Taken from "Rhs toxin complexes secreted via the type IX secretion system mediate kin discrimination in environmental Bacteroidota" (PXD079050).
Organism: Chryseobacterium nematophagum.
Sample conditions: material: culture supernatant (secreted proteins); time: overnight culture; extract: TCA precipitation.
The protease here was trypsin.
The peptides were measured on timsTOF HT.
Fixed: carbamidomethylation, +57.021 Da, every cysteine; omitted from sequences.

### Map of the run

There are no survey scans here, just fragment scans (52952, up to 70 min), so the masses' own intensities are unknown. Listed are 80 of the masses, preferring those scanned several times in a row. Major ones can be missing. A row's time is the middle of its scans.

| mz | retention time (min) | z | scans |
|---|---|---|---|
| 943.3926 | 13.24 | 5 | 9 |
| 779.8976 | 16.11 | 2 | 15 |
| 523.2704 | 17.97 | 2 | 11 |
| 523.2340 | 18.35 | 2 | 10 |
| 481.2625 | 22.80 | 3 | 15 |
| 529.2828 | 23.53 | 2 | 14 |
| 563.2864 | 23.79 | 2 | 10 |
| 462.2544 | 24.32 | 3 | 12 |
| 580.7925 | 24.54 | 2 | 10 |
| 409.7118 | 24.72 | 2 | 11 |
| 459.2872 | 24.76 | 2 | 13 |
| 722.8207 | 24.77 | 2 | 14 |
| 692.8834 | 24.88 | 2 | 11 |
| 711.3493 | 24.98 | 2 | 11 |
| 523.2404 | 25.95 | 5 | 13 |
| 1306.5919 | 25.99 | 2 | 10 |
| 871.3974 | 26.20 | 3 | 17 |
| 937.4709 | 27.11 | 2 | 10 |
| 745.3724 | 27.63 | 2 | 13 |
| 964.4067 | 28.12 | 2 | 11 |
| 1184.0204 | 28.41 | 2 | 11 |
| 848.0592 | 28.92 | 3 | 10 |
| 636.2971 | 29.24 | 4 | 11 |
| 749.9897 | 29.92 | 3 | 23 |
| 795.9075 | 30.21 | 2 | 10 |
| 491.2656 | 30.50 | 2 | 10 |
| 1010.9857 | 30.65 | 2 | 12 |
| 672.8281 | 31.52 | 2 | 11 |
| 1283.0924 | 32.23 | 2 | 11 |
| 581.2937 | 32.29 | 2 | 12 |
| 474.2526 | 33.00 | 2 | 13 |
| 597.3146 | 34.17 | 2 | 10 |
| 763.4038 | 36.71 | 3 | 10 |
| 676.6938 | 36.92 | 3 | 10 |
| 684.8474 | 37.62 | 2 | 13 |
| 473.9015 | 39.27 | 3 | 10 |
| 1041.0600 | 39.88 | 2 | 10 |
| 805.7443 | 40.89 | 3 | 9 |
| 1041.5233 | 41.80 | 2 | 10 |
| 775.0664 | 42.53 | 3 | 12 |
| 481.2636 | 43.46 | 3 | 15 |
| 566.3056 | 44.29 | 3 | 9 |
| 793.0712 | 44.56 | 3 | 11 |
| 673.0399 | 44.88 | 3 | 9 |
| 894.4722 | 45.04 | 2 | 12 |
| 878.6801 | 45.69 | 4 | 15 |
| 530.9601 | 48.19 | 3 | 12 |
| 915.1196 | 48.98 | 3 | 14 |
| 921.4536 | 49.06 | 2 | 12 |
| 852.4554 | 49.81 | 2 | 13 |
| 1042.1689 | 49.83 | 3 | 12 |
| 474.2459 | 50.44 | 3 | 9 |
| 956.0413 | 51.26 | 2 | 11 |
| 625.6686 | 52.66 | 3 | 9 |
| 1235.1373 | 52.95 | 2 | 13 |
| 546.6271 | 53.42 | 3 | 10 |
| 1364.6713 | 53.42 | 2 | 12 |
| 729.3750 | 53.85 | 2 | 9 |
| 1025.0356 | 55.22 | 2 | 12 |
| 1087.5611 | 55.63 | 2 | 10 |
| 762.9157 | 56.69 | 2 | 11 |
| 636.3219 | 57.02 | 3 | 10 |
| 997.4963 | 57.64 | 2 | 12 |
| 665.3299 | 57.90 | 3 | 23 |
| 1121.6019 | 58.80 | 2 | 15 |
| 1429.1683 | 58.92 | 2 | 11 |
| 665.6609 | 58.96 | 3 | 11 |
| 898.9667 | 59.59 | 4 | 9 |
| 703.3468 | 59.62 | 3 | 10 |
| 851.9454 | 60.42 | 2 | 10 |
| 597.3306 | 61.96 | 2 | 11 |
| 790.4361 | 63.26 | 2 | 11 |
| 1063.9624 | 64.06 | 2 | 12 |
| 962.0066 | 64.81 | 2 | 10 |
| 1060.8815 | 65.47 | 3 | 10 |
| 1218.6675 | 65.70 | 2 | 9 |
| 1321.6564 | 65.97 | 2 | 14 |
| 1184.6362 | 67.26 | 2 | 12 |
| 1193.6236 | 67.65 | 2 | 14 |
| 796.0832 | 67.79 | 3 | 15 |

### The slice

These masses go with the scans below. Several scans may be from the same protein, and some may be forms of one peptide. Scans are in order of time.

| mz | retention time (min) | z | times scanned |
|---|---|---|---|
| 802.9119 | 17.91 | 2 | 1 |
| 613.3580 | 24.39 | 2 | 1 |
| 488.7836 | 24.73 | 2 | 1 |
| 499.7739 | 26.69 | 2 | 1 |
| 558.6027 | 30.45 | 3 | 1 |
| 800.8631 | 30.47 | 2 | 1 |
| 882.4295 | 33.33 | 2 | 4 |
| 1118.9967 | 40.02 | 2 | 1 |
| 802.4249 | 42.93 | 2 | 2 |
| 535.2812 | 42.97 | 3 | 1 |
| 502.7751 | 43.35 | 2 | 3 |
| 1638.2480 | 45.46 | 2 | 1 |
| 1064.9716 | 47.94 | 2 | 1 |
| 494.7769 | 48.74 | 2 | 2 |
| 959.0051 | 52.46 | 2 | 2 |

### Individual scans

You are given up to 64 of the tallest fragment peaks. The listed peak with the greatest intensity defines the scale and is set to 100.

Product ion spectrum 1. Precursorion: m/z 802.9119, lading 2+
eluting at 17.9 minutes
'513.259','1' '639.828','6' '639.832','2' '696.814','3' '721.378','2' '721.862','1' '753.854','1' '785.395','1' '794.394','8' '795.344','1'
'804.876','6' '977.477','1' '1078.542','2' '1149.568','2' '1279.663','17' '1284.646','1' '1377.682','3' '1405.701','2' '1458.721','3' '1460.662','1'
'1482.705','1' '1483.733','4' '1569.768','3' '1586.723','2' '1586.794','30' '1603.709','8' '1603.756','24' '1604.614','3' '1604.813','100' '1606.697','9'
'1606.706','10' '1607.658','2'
Peak annotations: 977.477 = y_8; 1078.542 = y_9; 1149.568 = y_10; 1377.682 = y_12; 1458.721 = b_13; 794.394 = parent-NH3²⁺; 1604.813 = parent
Interpretation: QVDIATDNKEESKK - 90%
From: Lipoprotein (D1632_08580, A0A3M7LA63)

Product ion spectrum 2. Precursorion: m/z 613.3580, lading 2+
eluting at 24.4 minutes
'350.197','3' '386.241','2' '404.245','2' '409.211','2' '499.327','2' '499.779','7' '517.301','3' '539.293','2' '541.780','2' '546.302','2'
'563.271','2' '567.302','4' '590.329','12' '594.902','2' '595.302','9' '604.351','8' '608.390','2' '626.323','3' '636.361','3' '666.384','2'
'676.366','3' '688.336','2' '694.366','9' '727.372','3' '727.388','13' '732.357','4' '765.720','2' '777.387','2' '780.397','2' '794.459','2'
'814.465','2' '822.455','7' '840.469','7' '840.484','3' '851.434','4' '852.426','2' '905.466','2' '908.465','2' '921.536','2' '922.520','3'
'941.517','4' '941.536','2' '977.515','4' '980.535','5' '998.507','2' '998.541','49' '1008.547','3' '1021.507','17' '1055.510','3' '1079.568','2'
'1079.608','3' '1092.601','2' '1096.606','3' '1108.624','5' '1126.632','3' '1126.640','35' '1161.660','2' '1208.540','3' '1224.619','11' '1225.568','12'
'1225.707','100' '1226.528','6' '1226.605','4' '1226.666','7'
Peak annotations: 404.245 = y_4; 590.329 = y_5; 727.388 = y_6; 840.469 = y_7; 941.517 = y_8; 998.541 = y_9; 499.779 = y_9²⁺; 1126.640 = y_10; 386.241 = b_4; 499.327 = b_5; 822.455 = b_7; 921.536 = b_8; 1008.547 = b_9; 1079.608 = b_10; 980.535 = y_9-H2O; 1108.624 = y_10-H2O; 604.351 = parent-H2O²⁺; 1225.707 = parent
Interpretation: VKGTLHWVSAK - 99%
From: Glutamine--tRNA ligase (D1632_07540, A0A3M7LD86)

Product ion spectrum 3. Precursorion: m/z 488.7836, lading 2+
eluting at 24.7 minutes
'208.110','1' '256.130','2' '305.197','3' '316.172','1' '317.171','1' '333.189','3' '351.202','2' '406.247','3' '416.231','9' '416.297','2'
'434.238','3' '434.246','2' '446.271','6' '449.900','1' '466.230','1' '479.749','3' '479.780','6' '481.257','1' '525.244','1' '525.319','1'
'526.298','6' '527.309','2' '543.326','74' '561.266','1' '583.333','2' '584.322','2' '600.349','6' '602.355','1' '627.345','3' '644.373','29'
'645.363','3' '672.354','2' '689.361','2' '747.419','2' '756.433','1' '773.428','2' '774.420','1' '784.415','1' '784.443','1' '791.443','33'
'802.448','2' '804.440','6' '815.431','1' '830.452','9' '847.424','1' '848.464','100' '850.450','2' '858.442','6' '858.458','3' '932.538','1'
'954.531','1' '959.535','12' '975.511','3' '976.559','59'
Peak annotations: 446.271 = y_4; 543.326 = y_5; 644.373 = y_6; 791.443 = y_7; 848.464 = y_8; 333.189 = b_3; 434.238 = b_4; 689.361 = b_7; 802.448 = b_8; 525.319 = y_5-H2O; 526.298 = y_5-NH3; 627.345 = y_6-NH3; 773.428 = y_7-H2O; 774.420 = y_7-NH3; 830.452 = y_8-H2O; 416.231 = b_4-H2O; 584.322 = b_6-H2O; 784.443 = b_8-H2O; 305.197 = a_3; 406.247 = a_4; 479.780 = parent-H2O²⁺; 976.559 = parent; 256.130 = internal PAS
Interpretation: KGFTPASIR - 99%
From: Glutamine--tRNA ligase (D1632_07540, A0A3M7LD86)

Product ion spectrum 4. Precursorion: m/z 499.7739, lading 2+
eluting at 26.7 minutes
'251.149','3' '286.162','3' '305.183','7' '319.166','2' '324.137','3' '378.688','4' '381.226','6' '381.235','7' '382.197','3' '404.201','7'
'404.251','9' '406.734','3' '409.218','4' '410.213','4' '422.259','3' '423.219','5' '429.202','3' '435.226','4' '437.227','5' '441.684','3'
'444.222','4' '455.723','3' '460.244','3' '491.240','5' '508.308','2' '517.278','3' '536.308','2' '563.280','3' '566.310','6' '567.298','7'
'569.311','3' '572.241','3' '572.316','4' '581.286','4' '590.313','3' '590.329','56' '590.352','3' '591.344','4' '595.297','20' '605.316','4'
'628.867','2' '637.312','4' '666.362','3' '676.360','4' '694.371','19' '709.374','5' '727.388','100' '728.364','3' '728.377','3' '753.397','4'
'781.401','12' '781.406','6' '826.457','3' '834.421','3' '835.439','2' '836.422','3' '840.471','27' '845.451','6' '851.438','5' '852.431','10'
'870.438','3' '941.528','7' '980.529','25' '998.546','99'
Against scan 2, the neutral mass is about 227.17 Da lighter. The peaks in common include scan 2's y_4, y_5, y_6, y_7 and y_8. Moved by the same mass: scan 2's b_7 to 595.297 (b_5 here), b_8 to 694.371 (b_6 here), b_10 to 852.431 (b_8 here).
Peak annotations: 305.183 = y_3; 404.251 = y_4; 590.329 = y_5; 727.388 = y_6; 840.471 = y_7; 941.528 = y_8; 409.218 = b_4; 595.297 = b_5; 694.371 = b_6; 781.401 = b_7; 852.431 = b_8; 572.316 = y_5-H2O; 709.374 = y_6-H2O; 676.360 = b_6-H2O; 382.197 = b_7-H2O²⁺; 834.421 = b_8-H2O; 381.226 = a_4; 998.546 = parent; 251.149 = internal LH; 437.227 = internal LHW; 444.222 = internal WVSA
Interpretation: GTLHWVSAK - 99%
From: Glutamine--tRNA ligase (D1632_07540, A0A3M7LD86)

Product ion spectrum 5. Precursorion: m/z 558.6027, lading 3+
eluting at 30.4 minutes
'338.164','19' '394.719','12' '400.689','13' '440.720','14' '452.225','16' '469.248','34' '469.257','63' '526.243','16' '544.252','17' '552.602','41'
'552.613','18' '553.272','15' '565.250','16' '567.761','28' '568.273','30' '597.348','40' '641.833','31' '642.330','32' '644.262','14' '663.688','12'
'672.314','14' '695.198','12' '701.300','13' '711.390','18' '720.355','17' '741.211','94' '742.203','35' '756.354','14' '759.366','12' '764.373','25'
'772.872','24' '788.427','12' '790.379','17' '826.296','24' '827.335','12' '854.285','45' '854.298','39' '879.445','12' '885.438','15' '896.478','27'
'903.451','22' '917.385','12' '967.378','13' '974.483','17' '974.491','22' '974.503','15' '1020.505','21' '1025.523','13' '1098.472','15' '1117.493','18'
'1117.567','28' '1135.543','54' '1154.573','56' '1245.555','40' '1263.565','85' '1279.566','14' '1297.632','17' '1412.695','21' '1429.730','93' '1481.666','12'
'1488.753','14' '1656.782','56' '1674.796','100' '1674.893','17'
Peak annotations: 469.257 = y_3; 597.348 = y_4; 711.390 = y_5; 896.478 = y_7; 1025.523 = y_8; 1154.573 = y_9; 641.833 = y_10²⁺; 1429.730 = y_11; 772.872 = y_12²⁺; 452.225 = y_3-NH3; 879.445 = y_7-NH3; 1412.695 = y_11-NH3; 764.373 = y_12-NH3²⁺; 1481.666 = b_12-H2O; 552.602 = parent-H2O³⁺; 642.330 = y_10²⁺ M+1
Interpretation: EDFKEEANNKFFR - 99%
From: Glutamine--tRNA ligase (D1632_07540, A0A3M7LD86)

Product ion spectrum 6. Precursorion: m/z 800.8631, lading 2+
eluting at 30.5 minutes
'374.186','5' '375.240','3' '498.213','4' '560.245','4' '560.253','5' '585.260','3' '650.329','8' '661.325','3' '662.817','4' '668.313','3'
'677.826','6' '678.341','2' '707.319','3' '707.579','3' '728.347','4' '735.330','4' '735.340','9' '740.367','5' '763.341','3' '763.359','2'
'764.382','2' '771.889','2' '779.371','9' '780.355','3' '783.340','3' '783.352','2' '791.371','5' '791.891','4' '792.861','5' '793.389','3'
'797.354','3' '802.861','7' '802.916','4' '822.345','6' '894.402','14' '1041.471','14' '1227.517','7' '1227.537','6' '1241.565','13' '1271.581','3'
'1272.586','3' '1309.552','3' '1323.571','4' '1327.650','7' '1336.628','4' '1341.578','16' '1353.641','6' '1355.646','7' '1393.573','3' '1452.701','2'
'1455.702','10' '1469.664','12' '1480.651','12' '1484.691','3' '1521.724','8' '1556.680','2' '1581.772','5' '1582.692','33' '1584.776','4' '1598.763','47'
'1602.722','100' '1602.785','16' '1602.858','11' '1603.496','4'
Peak annotations: 375.240 = y_3; 650.329 = y_6; 779.371 = y_7; 894.402 = y_8; 1041.471 = y_9; 1227.537 = y_11; 1341.578 = y_12; 1469.664 = y_13; 735.340 = y_13²⁺; 374.186 = b_3; 560.253 = b_5; 707.319 = b_6; 822.345 = b_7; 1323.571 = y_12-H2O
Interpretation: MKNGEFDEGSMSLR - 99%
From: Glutamine--tRNA ligase (D1632_07540, A0A3M7LD86)

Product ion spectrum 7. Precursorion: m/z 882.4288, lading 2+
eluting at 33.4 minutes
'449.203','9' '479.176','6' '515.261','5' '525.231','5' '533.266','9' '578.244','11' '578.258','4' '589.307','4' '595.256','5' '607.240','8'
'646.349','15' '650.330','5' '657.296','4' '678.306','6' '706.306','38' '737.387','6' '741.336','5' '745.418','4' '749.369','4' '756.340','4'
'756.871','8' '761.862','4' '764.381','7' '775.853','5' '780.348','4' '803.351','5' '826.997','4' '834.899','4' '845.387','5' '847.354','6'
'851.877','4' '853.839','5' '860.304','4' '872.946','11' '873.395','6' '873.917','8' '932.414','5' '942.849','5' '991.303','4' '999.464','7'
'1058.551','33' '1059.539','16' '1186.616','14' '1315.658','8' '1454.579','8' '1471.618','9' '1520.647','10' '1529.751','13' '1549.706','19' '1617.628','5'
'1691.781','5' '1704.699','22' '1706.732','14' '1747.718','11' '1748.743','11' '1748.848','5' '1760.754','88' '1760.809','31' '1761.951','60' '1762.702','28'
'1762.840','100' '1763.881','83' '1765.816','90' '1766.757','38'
Peak annotations: 533.266 = y_4; 646.349 = y_5; 745.418 = y_6; 1058.551 = y_9; 1186.616 = y_10; 1315.658 = y_11; 1529.751 = y_13; 449.203 = b_4; 578.244 = b_5; 706.306 = b_6; 803.351 = b_7; 515.261 = y_4-H2O; 756.871 = y_13-NH3²⁺; 678.306 = a_6; 873.917 = parent-NH3²⁺
Interpretation: AYVDEQPSEVITEQR - 99%
From: Glutamine--tRNA ligase (D1632_07540, A0A3M7LD86)

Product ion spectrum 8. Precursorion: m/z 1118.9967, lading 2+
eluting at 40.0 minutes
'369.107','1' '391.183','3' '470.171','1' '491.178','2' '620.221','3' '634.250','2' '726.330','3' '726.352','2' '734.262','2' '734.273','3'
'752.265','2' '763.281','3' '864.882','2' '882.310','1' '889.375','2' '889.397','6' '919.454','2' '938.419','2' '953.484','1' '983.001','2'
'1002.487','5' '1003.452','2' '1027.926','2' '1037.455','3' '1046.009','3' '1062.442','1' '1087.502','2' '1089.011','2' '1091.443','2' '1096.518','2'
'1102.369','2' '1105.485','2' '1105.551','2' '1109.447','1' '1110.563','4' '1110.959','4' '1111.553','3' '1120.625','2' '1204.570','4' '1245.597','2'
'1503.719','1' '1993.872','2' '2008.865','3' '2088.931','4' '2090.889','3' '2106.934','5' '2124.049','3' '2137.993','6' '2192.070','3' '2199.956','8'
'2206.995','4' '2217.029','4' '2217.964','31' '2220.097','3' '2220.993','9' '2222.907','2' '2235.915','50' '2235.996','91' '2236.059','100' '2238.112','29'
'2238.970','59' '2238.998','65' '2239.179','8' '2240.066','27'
Peak annotations: 391.183 = y_3; 726.330 = y_6; 889.397 = y_7; 1002.487 = y_8; 1204.570 = y_10; 1503.719 = y_13; 2008.865 = y_17; 491.178 = b_4; 620.221 = b_5; 734.262 = b_6; 2090.889 = b_18
Interpretation: VEM(+15.99)DENGEITTIYATYDEK - 90%
From: Glutamine--tRNA ligase (D1632_07540, A0A3M7LD86)

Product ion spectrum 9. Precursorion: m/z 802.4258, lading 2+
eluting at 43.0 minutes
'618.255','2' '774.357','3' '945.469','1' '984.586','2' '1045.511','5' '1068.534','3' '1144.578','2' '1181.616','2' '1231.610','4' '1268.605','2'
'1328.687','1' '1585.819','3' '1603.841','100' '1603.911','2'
Peak annotations: 1068.534 = b_9; 1181.616 = b_10; 1328.687 = b_11; 1603.841 = parent
Interpretation: NRPIEESLELFEK - 90%
From: Glutamine--tRNA ligase (D1632_07540, A0A3M7LD86)

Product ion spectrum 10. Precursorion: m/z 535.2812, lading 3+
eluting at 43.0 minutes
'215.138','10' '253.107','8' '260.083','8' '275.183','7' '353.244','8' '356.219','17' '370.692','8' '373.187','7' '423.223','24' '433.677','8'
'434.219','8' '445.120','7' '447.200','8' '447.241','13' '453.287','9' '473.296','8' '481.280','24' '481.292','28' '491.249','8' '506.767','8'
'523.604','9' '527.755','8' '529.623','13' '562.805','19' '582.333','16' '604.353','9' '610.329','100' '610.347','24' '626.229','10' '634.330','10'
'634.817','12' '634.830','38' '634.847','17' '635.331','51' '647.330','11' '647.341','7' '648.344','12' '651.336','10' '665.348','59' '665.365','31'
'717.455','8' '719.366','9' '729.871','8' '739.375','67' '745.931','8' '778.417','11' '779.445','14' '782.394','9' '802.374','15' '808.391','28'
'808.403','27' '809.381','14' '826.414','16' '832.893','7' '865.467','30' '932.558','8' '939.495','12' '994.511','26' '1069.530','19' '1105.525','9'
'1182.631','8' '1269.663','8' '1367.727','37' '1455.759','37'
Peak annotations: 423.223 = y_3; 665.348 = y_5; 865.467 = y_7; 994.511 = y_8; 481.292 = b_4; 610.329 = b_5; 739.375 = b_6; 826.414 = b_7; 939.495 = b_8; 647.341 = y_5-H2O; 1105.525 = y_9-H2O; 808.391 = b_7-H2O; 809.381 = b_7-NH3; 582.333 = a_5; 356.219 = internal LEL
Interpretation: NRPIEESLELFEK - 99%
From: Glutamine--tRNA ligase (D1632_07540, A0A3M7LD86)

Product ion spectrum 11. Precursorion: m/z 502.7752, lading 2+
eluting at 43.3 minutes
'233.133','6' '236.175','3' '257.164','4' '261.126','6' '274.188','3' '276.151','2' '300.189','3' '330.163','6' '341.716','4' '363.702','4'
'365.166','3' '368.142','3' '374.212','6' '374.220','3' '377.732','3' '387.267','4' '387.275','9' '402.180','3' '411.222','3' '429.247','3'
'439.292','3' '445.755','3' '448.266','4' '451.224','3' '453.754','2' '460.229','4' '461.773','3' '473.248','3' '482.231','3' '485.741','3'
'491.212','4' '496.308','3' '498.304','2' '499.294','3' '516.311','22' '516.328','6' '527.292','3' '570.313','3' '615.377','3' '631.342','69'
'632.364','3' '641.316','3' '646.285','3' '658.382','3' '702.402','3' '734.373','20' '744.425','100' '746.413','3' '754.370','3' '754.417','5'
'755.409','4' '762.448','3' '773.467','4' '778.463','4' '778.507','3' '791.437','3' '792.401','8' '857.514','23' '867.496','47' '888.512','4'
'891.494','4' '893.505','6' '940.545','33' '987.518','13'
Peak annotations: 274.188 = y_2; 387.275 = y_3; 516.311 = y_4; 631.342 = y_5; 744.425 = y_6; 857.514 = y_7; 261.126 = b_2; 374.212 = b_3; 257.164 = y_2-NH3; 498.304 = y_4-H2O; 499.294 = y_4-NH3; 233.133 = a_2
Interpretation: M(+15.99)LLDELVR - 99%
From: N-acetyltransferase (D1631_12490, A0A3M7TGI0)

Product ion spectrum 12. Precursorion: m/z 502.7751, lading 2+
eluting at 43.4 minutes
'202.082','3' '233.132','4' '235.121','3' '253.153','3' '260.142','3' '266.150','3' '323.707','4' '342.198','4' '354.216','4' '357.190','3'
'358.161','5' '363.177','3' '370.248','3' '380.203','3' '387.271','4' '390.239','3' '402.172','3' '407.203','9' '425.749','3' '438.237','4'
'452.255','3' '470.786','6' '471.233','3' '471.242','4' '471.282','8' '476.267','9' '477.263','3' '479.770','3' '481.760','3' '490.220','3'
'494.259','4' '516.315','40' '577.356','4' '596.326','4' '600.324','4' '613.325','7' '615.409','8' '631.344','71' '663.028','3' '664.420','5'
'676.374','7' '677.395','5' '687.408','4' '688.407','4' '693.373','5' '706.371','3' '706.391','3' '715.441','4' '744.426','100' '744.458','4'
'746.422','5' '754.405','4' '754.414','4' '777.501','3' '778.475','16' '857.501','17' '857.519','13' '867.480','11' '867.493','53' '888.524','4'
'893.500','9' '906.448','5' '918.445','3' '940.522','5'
Same precursor as scan 11 and at about the same time. The peaks in common include that scan's y_3, y_4, y_5, y_6 and y_7.
Peak annotations: 387.271 = y_3; 516.315 = y_4; 631.344 = y_5; 744.426 = y_6; 857.501 = y_7; 370.248 = y_3-NH3; 613.325 = y_5-H2O; 471.233 = b_4-H2O; 233.132 = a_2; 494.259 = parent-NH3²⁺; 358.161 = internal LDE; 471.242 = internal LLDE
Interpretation: M(+15.99)LLDELVR - 95%
From: N-acetyltransferase (D1631_12490, A0A3M7TGI0)

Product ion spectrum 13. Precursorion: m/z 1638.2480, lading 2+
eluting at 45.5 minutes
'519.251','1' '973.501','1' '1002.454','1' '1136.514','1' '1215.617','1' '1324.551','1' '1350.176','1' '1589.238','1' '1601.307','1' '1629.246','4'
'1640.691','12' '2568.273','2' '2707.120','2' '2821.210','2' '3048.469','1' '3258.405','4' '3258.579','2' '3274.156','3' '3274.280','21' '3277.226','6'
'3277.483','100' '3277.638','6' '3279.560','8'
Peak annotations: 519.251 = y_5; 1002.454 = y_9; 2707.120 = y_23; 2821.210 = y_24; 1629.246 = parent-H2O²⁺
Interpretation: LVIENYPDGQEEWLETENNPEQEDAGTR - 60%
From: Glutamine--tRNA ligase (D1632_07540, A0A3M7LD86), if the peptide is right

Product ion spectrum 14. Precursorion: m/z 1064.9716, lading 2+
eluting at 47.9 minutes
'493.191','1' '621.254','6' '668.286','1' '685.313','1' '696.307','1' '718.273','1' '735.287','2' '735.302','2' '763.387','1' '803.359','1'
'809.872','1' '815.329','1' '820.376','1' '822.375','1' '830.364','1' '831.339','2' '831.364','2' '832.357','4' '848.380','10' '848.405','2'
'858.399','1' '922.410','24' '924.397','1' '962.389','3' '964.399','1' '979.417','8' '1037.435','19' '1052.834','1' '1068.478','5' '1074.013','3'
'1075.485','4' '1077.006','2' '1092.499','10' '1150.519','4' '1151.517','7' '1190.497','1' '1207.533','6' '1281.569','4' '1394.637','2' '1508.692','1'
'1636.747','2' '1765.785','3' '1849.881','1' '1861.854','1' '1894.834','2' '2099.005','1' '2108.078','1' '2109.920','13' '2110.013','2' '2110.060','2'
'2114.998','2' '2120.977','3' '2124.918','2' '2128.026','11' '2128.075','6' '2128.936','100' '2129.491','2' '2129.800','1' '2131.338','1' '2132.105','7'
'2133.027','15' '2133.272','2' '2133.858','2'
Peak annotations: 696.307 = y_5; 922.410 = y_7; 1037.435 = y_8; 1150.519 = y_9; 1281.569 = y_10; 1394.637 = y_11; 1508.692 = y_12; 1636.747 = y_13; 1765.785 = y_14; 1894.834 = y_15; 493.191 = b_4; 621.254 = b_5; 735.302 = b_6; 848.380 = b_7; 979.417 = b_8; 1092.499 = b_9; 1207.533 = b_10; 809.872 = y_13-H2O²⁺; 718.273 = b_6-NH3; 830.364 = b_7-H2O; 831.364 = b_7-NH3; 962.389 = b_8-NH3; 1075.485 = b_9-NH3; 1190.497 = b_10-NH3; 2128.936 = parent
Interpretation: YAEEQNLMIDPECDFVR - 99%
From: N-acetyltransferase (D1631_12490, A0A3M7TGI0)

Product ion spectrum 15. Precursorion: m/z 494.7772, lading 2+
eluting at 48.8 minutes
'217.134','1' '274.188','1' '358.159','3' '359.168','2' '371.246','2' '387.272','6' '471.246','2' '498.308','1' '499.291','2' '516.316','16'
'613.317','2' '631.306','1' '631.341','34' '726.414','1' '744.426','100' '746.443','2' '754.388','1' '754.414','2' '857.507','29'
Relative to scan 12, this peptide measures about 16.00 Da lighter. The peaks in common include scan 12's y_3, y_4, y_5, y_6 and y_7.
Peak annotations: 274.188 = y_2; 387.272 = y_3; 516.316 = y_4; 631.341 = y_5; 744.426 = y_6; 857.507 = y_7; 498.308 = y_4-H2O; 499.291 = y_4-NH3; 726.414 = y_6-H2O; 358.159 = internal LDE; 471.246 = internal LLDE
Interpretation: MLLDELVR - 99%
From: N-acetyltransferase (D1631_12490, A0A3M7TGI0)

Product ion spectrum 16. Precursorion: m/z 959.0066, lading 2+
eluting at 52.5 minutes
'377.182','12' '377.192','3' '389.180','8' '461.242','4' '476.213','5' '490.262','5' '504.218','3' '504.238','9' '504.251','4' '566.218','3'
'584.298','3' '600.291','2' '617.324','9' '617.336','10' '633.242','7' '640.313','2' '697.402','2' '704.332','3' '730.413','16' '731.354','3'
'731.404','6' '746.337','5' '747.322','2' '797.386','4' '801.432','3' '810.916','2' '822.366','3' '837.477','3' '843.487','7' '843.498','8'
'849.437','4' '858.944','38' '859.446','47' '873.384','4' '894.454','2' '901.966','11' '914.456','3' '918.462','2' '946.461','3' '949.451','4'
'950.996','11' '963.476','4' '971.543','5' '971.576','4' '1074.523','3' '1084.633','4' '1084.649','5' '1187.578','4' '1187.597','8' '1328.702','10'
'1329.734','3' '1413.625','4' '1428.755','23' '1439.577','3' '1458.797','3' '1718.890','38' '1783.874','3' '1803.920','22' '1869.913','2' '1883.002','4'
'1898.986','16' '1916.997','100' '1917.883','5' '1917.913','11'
Peak annotations: 504.238 = y_4; 617.324 = y_5; 730.413 = y_6; 843.498 = y_7; 971.543 = y_8; 1084.633 = y_9; 1328.702 = y_11; 858.944 = y_14²⁺; 1803.920 = y_15; 461.242 = b_4; 704.332 = b_6; 946.461 = b_8; 1074.523 = b_9; 1187.597 = b_10; 600.291 = y_5-NH3; 918.462 = a_8; 1916.997 = parent; 389.180 = internal PYQ; 476.213 = internal SPYQ; 746.337 = internal PYQDEL; 859.446 = y_14²⁺ M+1
Interpretation: ISPYQDELQILIDNQK - 99%
From: N-acetyltransferase (D1631_12490, A0A3M7TGI0)

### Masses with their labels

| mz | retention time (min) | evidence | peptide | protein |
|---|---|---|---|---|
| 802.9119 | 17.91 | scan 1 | QVDIATDNKEESKK | Lipoprotein (A0A3M7LA63) |
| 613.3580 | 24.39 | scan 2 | VKGTLHWVSAK | Glutamine--tRNA ligase (A0A3M7LD86) |
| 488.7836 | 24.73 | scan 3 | KGFTPASIR | Glutamine--tRNA ligase (A0A3M7LD86) |
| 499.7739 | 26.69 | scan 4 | GTLHWVSAK | Glutamine--tRNA ligase (A0A3M7LD86) |
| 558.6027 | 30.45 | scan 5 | EDFKEEANNKFFR | Glutamine--tRNA ligase (A0A3M7LD86) |
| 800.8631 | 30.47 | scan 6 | MKNGEFDEGSMSLR | Glutamine--tRNA ligase (A0A3M7LD86) |
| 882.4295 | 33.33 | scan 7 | AYVDEQPSEVITEQR | Glutamine--tRNA ligase (A0A3M7LD86) |
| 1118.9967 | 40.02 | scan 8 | VEM(+15.99)DENGEITTIYATYDEK | Glutamine--tRNA ligase (A0A3M7LD86) |
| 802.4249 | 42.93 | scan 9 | NRPIEESLELFEK | Glutamine--tRNA ligase (A0A3M7LD86) |
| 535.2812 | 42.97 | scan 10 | NRPIEESLELFEK | Glutamine--tRNA ligase (A0A3M7LD86) |
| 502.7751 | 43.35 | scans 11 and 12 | M(+15.99)LLDELVR | N-acetyltransferase (A0A3M7TGI0) |
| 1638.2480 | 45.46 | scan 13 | LVIENYPDGQEEWLETENNPEQEDAGTR (uncertain) | Glutamine--tRNA ligase (A0A3M7LD86), if the peptide is right |
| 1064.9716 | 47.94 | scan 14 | YAEEQNLMIDPECDFVR | N-acetyltransferase (A0A3M7TGI0) |
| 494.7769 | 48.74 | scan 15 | MLLDELVR | N-acetyltransferase (A0A3M7TGI0) |
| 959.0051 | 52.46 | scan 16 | ISPYQDELQILIDNQK | N-acetyltransferase (A0A3M7TGI0) |

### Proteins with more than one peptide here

- Scans 2, 3, 4, 5, 6, 7, 8, 9 and 10: 8 peptides of Glutamine--tRNA ligase (D1632_07540, A0A3M7LD86). These scans cover residues 119-133, 147-173, 301-309, 393-405, 425-443 and 457-467 of its 557 residues. Scan 13 may belong here too.
- Scans 11, 12, 14, 15 and 16: 3 peptides of N-acetyltransferase (D1631_12490, A0A3M7TGI0). These scans cover residues 8-23 and 55-79 of its 95 residues.